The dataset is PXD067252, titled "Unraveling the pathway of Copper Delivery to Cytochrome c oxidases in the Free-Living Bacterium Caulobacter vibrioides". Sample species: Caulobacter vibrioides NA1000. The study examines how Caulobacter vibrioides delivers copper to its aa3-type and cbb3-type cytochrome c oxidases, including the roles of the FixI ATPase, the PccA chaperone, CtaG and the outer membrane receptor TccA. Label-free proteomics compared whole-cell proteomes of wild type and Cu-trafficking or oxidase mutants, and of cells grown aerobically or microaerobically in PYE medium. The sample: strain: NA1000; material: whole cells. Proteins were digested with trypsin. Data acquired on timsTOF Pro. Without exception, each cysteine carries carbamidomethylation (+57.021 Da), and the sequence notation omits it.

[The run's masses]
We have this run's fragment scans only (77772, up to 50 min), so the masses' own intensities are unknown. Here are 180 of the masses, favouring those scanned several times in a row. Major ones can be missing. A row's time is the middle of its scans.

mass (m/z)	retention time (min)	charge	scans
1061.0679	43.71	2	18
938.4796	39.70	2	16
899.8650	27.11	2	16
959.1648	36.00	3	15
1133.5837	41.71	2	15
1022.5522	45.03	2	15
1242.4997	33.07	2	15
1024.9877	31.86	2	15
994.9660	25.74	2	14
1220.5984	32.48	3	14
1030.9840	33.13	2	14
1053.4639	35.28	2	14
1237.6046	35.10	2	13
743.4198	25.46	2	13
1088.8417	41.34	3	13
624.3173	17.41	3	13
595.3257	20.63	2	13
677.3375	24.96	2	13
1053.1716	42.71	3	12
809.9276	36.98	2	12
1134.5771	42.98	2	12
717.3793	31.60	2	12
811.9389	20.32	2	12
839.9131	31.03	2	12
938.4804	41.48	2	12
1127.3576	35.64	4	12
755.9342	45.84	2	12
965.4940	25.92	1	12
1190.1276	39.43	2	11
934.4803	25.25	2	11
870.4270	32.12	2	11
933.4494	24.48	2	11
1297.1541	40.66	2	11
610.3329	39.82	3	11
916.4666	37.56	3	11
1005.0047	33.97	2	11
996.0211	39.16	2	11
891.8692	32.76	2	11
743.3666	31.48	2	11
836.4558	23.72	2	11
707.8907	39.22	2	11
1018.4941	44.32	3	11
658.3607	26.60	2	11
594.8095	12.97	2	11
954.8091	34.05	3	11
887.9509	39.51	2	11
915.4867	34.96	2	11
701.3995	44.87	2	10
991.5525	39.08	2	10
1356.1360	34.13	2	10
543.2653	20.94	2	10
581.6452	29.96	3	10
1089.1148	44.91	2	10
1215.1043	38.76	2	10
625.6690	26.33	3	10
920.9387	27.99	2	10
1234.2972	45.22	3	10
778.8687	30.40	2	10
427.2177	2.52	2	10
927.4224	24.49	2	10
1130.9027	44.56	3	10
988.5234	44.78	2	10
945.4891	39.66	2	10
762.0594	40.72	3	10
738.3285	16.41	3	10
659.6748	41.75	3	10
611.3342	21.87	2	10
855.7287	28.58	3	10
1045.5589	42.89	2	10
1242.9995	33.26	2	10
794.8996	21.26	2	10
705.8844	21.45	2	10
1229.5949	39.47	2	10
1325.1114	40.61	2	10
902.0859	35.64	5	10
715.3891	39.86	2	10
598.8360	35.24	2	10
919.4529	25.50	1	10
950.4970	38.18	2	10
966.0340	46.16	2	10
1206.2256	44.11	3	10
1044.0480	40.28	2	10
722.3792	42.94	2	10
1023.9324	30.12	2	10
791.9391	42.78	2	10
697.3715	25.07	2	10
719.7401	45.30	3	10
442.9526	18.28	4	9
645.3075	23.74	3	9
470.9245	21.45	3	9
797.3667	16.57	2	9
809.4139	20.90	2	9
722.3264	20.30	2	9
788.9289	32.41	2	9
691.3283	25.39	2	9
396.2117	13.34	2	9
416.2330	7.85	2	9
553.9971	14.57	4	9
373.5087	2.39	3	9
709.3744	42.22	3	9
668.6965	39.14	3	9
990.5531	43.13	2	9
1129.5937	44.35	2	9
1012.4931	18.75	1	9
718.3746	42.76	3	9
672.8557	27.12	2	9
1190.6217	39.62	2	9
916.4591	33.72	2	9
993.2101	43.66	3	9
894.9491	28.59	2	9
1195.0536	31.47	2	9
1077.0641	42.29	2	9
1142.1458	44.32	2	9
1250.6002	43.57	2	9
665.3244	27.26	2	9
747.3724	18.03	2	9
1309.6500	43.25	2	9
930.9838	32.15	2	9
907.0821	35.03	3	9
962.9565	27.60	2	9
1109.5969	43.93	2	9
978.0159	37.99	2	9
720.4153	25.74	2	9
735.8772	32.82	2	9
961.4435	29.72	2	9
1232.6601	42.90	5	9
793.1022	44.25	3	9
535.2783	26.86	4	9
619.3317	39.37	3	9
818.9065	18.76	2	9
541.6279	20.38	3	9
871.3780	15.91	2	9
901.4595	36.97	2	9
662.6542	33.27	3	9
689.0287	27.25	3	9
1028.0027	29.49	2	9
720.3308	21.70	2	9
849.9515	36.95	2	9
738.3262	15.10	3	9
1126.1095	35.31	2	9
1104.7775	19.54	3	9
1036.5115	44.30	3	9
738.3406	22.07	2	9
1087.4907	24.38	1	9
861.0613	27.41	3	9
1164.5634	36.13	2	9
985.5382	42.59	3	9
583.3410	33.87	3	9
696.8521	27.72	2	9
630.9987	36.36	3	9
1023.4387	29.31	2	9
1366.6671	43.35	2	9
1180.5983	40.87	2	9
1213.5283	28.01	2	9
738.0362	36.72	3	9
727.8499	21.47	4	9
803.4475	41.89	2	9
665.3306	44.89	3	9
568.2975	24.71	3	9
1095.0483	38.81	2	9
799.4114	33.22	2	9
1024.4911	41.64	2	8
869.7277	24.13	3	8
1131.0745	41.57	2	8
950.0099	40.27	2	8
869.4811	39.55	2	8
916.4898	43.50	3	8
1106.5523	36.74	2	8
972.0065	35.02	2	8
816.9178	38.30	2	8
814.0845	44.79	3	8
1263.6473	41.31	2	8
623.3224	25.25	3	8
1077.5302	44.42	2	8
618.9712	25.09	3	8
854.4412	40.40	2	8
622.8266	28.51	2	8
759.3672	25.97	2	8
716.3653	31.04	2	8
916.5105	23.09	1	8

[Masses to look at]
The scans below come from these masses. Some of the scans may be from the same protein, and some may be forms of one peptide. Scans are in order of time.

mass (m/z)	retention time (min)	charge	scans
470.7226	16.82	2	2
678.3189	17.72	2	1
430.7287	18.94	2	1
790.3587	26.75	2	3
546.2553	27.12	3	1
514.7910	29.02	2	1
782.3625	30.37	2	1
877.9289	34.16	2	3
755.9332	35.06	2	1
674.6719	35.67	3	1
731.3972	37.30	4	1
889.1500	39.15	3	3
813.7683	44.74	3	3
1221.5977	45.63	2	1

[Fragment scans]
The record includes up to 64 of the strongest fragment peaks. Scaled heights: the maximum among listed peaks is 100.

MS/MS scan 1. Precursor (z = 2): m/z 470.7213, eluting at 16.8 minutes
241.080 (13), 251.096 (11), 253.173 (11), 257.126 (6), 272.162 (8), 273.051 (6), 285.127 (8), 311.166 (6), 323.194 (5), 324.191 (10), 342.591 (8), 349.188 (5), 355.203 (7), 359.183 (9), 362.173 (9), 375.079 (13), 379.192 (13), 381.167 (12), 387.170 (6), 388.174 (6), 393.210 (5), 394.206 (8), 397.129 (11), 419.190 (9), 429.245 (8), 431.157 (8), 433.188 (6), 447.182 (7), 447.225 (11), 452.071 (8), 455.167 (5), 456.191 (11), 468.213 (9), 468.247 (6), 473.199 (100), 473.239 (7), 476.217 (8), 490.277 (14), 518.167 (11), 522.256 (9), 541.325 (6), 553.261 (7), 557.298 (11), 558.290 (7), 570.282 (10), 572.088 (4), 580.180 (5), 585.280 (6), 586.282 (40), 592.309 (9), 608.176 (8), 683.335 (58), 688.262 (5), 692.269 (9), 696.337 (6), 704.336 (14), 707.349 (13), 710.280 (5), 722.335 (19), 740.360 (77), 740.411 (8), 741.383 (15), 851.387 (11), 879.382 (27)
ID: AEGPISETH 99%
Source protein: Organic solvent resistance transport system ATP-binding protein (CCNA_03810, A0A0H3CG33)
Peak assignments: 257.126 (y2), 468.247 (b5), 473.199 (y4), 586.282 (y5), 683.335 (y6), 722.335 (y7-H2O), 740.360 (y7), 851.387 (y8-H2O)

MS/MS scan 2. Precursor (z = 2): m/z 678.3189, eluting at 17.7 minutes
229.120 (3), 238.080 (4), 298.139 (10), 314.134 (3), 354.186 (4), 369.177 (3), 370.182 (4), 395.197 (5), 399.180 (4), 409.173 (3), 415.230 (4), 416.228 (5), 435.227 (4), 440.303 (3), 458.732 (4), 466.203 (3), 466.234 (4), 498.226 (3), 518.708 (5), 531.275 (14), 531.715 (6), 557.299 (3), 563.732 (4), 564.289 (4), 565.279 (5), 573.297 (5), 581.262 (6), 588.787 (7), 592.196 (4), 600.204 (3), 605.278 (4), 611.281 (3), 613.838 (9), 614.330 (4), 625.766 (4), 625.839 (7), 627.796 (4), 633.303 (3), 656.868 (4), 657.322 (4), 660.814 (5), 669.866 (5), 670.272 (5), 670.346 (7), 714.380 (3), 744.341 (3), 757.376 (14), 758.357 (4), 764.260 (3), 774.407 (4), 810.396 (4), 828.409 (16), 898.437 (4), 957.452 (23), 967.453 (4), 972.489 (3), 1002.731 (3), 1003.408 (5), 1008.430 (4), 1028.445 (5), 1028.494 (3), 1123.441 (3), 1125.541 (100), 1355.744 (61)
ID: TEPAEAPEPESAK 99%
Source protein: CLC voltage-gated chloride channel (CCNA_02638, A0A0H3CCM1)
Peak assignments: 298.139 (internal EPA), 314.134 (internal PES), 369.177 (internal PAEA), 370.182 (y7-H2O 2+), 531.275 (y5), 581.262 (b6-H2O), 627.796 (y12 2+), 757.376 (y7), 810.396 (y8-H2O), 828.409 (y8), 957.452 (y9), 1028.494 (y10), 1125.541 (y11)

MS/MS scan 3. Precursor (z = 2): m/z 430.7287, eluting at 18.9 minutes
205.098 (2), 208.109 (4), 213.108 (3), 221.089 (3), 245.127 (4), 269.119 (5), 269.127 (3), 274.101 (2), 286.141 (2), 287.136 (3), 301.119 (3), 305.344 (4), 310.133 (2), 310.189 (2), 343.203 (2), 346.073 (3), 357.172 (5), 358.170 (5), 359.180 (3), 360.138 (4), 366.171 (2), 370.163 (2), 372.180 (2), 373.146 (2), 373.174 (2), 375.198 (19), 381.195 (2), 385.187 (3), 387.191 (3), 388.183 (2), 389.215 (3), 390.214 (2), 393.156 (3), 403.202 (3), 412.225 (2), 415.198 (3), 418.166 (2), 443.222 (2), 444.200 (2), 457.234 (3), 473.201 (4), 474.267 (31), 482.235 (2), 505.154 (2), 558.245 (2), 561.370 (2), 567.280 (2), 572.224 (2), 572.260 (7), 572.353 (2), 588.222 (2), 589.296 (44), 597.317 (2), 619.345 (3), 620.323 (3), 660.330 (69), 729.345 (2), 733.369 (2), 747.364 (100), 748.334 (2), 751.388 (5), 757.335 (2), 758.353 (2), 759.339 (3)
ID: LSADVAER 99%
Source protein: Organic solvent resistance transport system ATP-binding protein (CCNA_03810, A0A0H3CG33)
Peak assignments: 274.101 (internal SAD), 286.141 (internal ADV), 287.136 (y2-NH3), 358.170 (y3-NH3), 373.174 (internal SADV), 375.198 (y3), 387.191 (b4), 474.267 (y4), 589.296 (y5), 660.330 (y6), 729.345 (y7-H2O), 747.364 (y7)

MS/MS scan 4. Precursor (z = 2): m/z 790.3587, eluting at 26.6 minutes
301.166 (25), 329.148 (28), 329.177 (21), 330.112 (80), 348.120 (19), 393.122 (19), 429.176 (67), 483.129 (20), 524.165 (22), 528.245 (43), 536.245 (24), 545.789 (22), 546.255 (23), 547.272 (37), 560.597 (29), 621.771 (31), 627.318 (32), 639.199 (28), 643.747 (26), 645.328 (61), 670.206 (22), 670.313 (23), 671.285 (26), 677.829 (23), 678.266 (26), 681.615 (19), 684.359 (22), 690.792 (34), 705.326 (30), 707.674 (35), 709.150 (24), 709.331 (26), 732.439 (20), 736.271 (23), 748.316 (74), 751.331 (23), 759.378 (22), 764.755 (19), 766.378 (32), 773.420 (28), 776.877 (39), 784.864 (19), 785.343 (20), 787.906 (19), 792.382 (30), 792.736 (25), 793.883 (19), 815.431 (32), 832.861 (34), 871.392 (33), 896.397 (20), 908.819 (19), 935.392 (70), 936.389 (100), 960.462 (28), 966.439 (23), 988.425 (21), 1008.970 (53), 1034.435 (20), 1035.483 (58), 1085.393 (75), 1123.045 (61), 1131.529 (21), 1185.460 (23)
ID: MESVVVGEPGM(+15.99)SEGR 60%
Source protein: Chromosome-partitioning protein ParB (parB, B8GW30), if the peptide is right
Peak assignments: 330.112 (b3-H2O), 348.120 (b3), 429.176 (b4-H2O), 528.245 (b5-H2O), 546.255 (b5), 627.318 (b6-H2O), 645.328 (b6), 871.392 (y9-CH4SO), 935.392 (y9)

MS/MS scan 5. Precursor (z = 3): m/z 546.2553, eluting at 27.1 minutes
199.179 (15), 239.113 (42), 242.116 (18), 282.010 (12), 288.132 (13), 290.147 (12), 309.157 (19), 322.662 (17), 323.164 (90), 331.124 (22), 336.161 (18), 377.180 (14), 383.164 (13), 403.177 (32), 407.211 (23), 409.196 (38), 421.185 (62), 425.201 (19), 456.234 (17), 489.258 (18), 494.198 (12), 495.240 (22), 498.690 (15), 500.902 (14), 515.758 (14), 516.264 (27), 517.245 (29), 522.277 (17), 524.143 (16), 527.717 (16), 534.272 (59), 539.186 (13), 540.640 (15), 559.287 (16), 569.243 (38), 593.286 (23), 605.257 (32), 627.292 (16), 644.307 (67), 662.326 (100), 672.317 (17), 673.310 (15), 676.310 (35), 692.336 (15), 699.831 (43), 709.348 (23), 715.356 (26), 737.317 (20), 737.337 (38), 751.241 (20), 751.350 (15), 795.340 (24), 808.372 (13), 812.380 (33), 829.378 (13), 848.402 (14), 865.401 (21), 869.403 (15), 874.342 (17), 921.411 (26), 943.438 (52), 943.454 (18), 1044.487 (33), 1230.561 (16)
ID: unassigned

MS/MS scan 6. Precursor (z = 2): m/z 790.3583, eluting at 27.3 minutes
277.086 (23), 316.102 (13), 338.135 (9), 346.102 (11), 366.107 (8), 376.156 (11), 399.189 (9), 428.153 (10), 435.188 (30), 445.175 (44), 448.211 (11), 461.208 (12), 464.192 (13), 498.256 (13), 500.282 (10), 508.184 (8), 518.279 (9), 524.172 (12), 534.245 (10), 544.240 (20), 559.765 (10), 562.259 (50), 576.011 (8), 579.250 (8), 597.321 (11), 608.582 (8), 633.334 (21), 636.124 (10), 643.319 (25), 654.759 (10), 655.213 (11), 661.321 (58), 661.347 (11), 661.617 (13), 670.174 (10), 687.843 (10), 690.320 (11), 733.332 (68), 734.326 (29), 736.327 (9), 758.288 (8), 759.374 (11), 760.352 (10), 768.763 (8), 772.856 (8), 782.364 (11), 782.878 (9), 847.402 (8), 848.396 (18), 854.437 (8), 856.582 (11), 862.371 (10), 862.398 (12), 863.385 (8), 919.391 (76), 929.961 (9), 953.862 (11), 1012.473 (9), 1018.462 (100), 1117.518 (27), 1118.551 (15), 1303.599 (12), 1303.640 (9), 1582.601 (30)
ID: M(+15.99)ESVVVGEPGMSEGR 99%
Source protein: Chromosome-partitioning protein ParB (parB, B8GW30)
Peak assignments: 277.086 (b2), 346.102 (b3-H2O), 399.189 (b4-CH4SO), 445.175 (b4-H2O), 448.211 (y4), 498.256 (b5-CH4SO), 544.240 (b5-H2O), 562.259 (b5), 579.250 (y5), 597.321 (b6-CH4SO), 643.319 (b6-H2O), 661.321 (b6), 733.332 (y7), 847.402 (b8), 862.371 (y8), 919.391 (y9), 1018.462 (y10), 1117.518 (y11), 1303.640 (y13)

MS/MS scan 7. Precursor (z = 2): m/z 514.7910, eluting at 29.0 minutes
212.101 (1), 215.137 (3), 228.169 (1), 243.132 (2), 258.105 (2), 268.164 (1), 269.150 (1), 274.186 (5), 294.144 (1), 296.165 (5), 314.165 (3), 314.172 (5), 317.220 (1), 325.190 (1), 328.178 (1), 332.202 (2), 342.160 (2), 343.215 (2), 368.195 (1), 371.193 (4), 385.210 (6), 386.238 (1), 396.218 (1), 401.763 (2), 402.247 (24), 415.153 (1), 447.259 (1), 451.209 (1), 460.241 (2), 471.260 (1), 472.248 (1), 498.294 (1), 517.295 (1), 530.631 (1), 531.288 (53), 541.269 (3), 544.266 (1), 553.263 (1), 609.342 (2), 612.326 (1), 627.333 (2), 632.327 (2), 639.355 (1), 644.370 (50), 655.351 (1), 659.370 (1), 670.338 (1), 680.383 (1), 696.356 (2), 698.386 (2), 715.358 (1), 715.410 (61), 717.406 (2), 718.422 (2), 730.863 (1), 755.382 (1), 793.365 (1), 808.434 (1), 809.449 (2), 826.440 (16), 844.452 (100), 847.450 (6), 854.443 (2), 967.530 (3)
ID: AIEALEQVR 99%
Source protein: Organic solvent resistance transport system ATP-binding protein (CCNA_03810, A0A0H3CG33)
Peak assignments: 215.137 (internal IE-CO), 243.132 (internal IE), 274.186 (y2), 296.165 (b3-H2O), 314.172 (b3), 371.193 (internal LEQ), 385.210 (b4), 402.247 (y3), 498.294 (b5), 531.288 (y4), 627.333 (b6), 644.370 (y5), 698.386 (y6-NH3), 715.410 (y6), 755.382 (b7), 826.440 (y7-H2O), 844.452 (y7)

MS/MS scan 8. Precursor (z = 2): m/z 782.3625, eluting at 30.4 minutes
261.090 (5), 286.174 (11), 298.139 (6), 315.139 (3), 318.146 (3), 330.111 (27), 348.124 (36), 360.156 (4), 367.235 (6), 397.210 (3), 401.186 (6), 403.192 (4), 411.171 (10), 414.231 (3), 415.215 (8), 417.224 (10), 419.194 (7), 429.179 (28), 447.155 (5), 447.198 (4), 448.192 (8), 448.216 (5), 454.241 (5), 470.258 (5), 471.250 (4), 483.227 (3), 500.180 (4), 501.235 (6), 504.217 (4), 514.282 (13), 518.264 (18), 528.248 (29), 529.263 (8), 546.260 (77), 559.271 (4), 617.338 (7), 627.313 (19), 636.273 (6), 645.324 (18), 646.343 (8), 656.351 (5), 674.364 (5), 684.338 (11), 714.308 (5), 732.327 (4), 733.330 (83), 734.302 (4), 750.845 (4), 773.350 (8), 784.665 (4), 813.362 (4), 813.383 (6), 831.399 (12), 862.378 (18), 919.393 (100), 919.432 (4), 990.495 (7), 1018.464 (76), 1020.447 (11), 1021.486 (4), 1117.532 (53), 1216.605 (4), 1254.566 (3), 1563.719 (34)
Against scan 6, this peptide measures about 15.99 Da lighter. The peaks in common include that scan's y4, y7, y8, y9, y10 and y11. Shifted by that mass: that scan's b2 to 261.090, b5 to 546.260, b6 to 645.324, b8 to 831.399.
ID: MESVVVGEPGMSEGR 99%
Source protein: Chromosome-partitioning protein ParB (parB, B8GW30)
Peak assignments: 261.090 (b2), 286.174 (internal SVV), 330.111 (b3-H2O), 348.124 (b3), 419.194 (a4), 429.179 (b4-H2O), 447.198 (b4), 448.216 (y4), 518.264 (a5), 528.248 (b5-H2O), 546.260 (b5), 559.271 (y11 2+), 617.338 (a6), 627.313 (b6-H2O), 636.273 (y6), 645.324 (b6), 684.338 (b7-H2O), 733.330 (y7), 773.350 (precursor-H2O 2+), 813.383 (b8-H2O), 831.399 (b8), 862.378 (y8), 919.393 (y9), 1018.464 (y10), 1117.532 (y11), 1216.605 (y12), 1563.719 (precursor)

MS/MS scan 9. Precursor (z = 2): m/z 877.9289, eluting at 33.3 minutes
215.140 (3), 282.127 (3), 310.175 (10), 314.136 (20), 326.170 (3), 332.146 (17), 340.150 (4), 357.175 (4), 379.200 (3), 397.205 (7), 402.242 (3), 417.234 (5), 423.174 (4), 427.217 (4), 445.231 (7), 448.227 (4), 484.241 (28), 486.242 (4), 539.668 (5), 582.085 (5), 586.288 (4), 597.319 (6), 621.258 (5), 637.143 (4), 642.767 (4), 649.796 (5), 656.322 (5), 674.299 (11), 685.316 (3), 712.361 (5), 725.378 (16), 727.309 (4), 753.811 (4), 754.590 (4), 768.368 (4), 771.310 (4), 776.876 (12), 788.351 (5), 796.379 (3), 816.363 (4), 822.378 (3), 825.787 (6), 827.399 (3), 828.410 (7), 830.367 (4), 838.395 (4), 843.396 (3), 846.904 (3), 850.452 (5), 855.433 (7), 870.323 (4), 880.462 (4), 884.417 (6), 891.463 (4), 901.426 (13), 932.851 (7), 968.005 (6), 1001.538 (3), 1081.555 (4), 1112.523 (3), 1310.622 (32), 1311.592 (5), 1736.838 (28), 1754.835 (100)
ID: no peptide assigned

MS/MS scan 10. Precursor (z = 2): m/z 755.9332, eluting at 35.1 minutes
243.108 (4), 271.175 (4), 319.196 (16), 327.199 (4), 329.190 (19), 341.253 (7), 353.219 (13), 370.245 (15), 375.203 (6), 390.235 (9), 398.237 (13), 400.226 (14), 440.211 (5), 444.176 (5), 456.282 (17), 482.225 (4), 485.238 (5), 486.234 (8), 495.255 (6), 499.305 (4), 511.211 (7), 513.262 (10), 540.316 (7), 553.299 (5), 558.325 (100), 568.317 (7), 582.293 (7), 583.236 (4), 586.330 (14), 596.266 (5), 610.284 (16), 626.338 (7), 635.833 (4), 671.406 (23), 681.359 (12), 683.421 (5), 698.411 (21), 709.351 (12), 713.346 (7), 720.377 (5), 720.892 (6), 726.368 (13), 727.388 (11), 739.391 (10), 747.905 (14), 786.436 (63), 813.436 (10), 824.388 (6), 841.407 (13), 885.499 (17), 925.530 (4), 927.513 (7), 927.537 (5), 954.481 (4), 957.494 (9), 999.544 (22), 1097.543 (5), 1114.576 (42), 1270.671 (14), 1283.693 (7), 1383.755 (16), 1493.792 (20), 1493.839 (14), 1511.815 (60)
ID: KVLDQLDLSVAPGR 90%
Source protein: Organic solvent resistance transport system ATP-binding protein (CCNA_03810, A0A0H3CG33)
Peak assignments: 329.190 (y3), 341.253 (b3), 400.226 (y4), 456.282 (b4), 499.305 (y5), 568.317 (y6-H2O), 586.330 (y6), 925.530 (b8), 927.537 (y9), 1283.693 (y12)
Apparently also in the isolation window: AGIGVDNVDIPAATAK, 2+, precursor 756.41. Ions: 319.196 (y3), 390.235 (y4), 398.237 (b5), 513.262 (b6), 558.325 (y6), 671.406 (y7), 786.436 (y8), 841.407 (b9), 885.499 (y9), 954.481 (b10), 999.544 (y10), 1114.576 (y11)

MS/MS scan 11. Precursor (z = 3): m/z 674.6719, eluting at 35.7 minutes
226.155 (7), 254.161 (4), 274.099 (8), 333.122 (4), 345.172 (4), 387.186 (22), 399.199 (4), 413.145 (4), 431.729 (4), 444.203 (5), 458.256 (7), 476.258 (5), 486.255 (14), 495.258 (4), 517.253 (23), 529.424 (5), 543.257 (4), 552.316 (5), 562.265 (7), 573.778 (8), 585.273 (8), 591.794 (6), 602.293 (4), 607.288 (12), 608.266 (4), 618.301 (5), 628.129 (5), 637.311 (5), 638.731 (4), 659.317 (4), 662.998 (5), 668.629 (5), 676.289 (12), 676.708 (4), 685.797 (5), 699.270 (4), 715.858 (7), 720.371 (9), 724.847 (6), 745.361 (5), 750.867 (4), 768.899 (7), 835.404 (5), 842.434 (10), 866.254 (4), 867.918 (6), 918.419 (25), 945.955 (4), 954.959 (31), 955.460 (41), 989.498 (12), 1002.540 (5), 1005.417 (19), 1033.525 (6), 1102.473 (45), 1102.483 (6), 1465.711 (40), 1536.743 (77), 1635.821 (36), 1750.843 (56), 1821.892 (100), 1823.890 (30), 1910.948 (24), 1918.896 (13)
Against scan 3, this peptide measures about 1161.55 Da heavier. The peaks in common include that scan's b4. Moved by the same mass: scan 3's y3 to 1536.743 (y14 here), y4 to 1635.821 (y15 here), y5 to 1750.843 (y16 here), y6 to 1821.892 (y17 here).
ID: LSADVAERFPSELSGGMQK 99%
Source protein: Organic solvent resistance transport system ATP-binding protein (CCNA_03810, A0A0H3CG33)
Peak assignments: 333.122 (internal SGGM), 387.186 (b4), 486.255 (b5), 495.258 (b9 2+), 517.253 (y10 2+), 607.288 (y6), 720.371 (y7), 724.847 (y13-NH3 2+), 842.434 (b8), 945.955 (y18-H2O 2+), 954.959 (y18 2+), 955.460 (y18 2+ 13C), 989.498 (b9), 1465.711 (y13), 1536.743 (y14), 1635.821 (y15), 1750.843 (y16), 1821.892 (y17)

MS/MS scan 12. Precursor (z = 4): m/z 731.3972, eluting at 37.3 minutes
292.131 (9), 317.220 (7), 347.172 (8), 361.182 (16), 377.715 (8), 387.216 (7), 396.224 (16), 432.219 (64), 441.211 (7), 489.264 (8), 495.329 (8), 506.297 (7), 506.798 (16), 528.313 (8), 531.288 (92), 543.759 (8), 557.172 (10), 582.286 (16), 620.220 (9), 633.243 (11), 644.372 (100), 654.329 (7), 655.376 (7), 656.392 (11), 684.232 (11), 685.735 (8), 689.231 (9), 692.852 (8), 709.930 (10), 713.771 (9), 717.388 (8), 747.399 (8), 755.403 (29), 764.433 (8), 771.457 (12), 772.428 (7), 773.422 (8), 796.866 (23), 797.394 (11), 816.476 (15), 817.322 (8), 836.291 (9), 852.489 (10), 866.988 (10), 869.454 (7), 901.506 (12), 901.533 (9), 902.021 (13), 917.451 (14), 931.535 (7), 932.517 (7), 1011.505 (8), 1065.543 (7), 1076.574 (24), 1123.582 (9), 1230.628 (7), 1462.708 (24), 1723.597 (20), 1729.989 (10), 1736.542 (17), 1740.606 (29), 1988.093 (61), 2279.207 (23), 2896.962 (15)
ID: EKGVLQPILVRPSPDTAGEYQIVAGER 90%
Source protein: Chromosome-partitioning protein ParB (parB, B8GW30)
Peak assignments: 292.131 (internal YQ), 361.182 (y3), 377.715 (y7-H2O 2+), 396.224 (b4-H2O), 432.219 (y4), 531.288 (y5), 644.372 (y6), 655.376 (b6), 755.403 (y7-NH3), 772.428 (y7), 901.506 (b17 2+), 1988.093 (b19), 2279.207 (b21)

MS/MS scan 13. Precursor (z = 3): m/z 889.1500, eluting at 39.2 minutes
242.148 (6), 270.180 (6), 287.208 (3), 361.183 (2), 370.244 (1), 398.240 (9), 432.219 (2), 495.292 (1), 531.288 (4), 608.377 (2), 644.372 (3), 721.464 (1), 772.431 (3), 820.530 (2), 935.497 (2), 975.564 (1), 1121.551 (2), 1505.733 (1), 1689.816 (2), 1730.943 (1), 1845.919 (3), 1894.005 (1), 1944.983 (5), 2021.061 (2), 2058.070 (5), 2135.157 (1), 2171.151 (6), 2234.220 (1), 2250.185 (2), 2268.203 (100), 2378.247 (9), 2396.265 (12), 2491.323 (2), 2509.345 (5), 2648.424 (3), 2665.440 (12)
Relative to scan 12, the neutral mass is about 257.13 Da lighter. Shared peaks include that scan's y3, y4, y5, y6 and y7. Moved by the same mass: that scan's b6 to 398.240 (b4 here), b19 to 1730.943 (b17 here).
ID: GVLQPILVRPSPDTAGEYQIVAGER 99%
Source protein: Chromosome-partitioning protein ParB (parB, B8GW30)
Peak assignments: 242.148 (internal LQ), 270.180 (b3), 361.183 (y3), 370.244 (a4), 398.240 (b4), 432.219 (y4), 495.292 (b5), 531.288 (y5), 608.377 (b6), 644.372 (y6), 721.464 (b7), 772.431 (y7), 820.530 (b8), 935.497 (y8), 1121.551 (y10), 1505.733 (y14), 1689.816 (y16), 1730.943 (b17), 1845.919 (y17), 1894.005 (b18), 1944.983 (y18), 2058.070 (y19), 2135.157 (b20), 2171.151 (y20), 2234.220 (b21), 2250.185 (y21-H2O), 2268.203 (y21), 2378.247 (y22-H2O), 2396.265 (y22), 2491.323 (b24), 2509.345 (y23), 2665.440 (precursor)

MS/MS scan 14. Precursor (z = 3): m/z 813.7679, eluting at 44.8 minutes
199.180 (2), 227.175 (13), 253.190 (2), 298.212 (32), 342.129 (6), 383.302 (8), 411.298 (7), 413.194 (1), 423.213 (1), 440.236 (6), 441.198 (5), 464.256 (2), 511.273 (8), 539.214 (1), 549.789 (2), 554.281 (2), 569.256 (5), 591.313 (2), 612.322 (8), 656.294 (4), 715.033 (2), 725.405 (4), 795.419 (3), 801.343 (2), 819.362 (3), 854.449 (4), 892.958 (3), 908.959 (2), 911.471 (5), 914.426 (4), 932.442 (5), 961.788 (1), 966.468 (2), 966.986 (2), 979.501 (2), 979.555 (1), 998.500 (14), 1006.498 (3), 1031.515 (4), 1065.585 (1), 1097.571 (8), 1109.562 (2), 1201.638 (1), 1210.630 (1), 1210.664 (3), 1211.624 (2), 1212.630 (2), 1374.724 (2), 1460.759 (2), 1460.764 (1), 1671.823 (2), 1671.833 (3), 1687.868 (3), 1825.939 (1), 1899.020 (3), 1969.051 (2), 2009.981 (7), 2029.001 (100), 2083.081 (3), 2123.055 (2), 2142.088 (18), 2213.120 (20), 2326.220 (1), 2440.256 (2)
ID: LLALPDEVQSYLVSGELTAGHAR 99%
Source protein: Chromosome-partitioning protein ParB (parB, B8GW30)
Peak assignments: 199.180 (a2), 227.175 (b2), 298.212 (b3), 342.129 (internal PDE), 383.302 (a4), 411.298 (b4), 423.213 (y4-NH3), 440.236 (y4), 441.198 (internal PDEV), 511.273 (y5), 569.256 (internal PDEVQ), 612.322 (y6), 656.294 (internal PDEVQS), 725.405 (y7), 854.449 (y8), 908.959 (y17 2+), 911.471 (y9), 966.468 (y18 2+), 979.555 (b9), 998.500 (y10), 1006.498 (y19-NH3 2+), 1097.571 (y11), 1210.664 (y12), 1211.624 (b11-H2O), 1212.630 (b11-NH3), 1460.759 (y14), 1687.868 (y16), 2029.001 (y19), 2142.088 (y20), 2213.120 (y21), 2326.220 (y22)

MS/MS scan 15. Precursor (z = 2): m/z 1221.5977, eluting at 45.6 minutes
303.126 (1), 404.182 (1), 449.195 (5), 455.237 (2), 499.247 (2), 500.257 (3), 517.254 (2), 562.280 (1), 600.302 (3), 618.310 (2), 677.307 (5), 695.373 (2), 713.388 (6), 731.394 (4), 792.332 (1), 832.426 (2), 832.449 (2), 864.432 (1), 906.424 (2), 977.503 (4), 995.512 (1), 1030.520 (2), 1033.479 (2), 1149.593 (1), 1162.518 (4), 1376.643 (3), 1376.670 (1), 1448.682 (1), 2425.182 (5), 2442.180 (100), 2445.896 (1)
ID: GSTGTLTITYATLEQLDDLCNR 99%
Source protein: Chromosome-partitioning protein ParB (parB, B8GW30)
Peak assignments: 303.126 (b4), 404.182 (b5), 449.195 (y3), 499.247 (b6-H2O), 517.254 (b6), 562.280 (y4), 600.302 (b7-H2O), 618.310 (b7), 677.307 (y5), 713.388 (b8-H2O), 731.394 (b8), 792.332 (y6), 832.449 (b9), 977.503 (b10-H2O), 995.512 (b10), 1033.479 (y8), 1149.593 (b12-H2O), 1162.518 (y9), 1376.643 (y11), 2442.180 (precursor)

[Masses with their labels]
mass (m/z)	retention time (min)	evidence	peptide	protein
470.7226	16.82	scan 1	AEGPISETH	Organic solvent resistance transport system ATP-binding protein (A0A0H3CG33)
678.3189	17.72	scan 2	TEPAEAPEPESAK	CLC voltage-gated chloride channel (A0A0H3CCM1)
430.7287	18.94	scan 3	LSADVAER	Organic solvent resistance transport system ATP-binding protein (A0A0H3CG33)
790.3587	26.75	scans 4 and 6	M(+15.99)ESVVVGEPGMSEGR	parB
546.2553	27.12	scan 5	not assigned	-
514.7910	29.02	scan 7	AIEALEQVR	Organic solvent resistance transport system ATP-binding protein (A0A0H3CG33)
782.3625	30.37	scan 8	MESVVVGEPGMSEGR	parB
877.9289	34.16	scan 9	not assigned	-
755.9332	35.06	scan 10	KVLDQLDLSVAPGR	Organic solvent resistance transport system ATP-binding protein (A0A0H3CG33)
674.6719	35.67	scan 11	LSADVAERFPSELSGGMQK	Organic solvent resistance transport system ATP-binding protein (A0A0H3CG33)
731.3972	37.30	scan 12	EKGVLQPILVRPSPDTAGEYQIVAGER	parB
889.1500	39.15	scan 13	GVLQPILVRPSPDTAGEYQIVAGER	parB
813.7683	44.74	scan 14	LLALPDEVQSYLVSGELTAGHAR	parB
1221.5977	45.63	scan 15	GSTGTLTITYATLEQLDDLCNR	parB

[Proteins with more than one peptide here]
- Scans 1, 3, 7, 10 and 11: 5 peptides of Organic solvent resistance transport system ATP-binding protein (CCNA_03810, A0A0H3CG33). These scans cover residues 21-34, 124-151 and 248-256 of its 256 residues.
- Scans 6, 8, 12, 13, 14 and 15: 5 peptides of Chromosome-partitioning protein ParB (parB, B8GW30). These scans cover residues 1-15, 77-103, 182-204 and 278-299 of its 304 residues. Scan 4 may belong here too.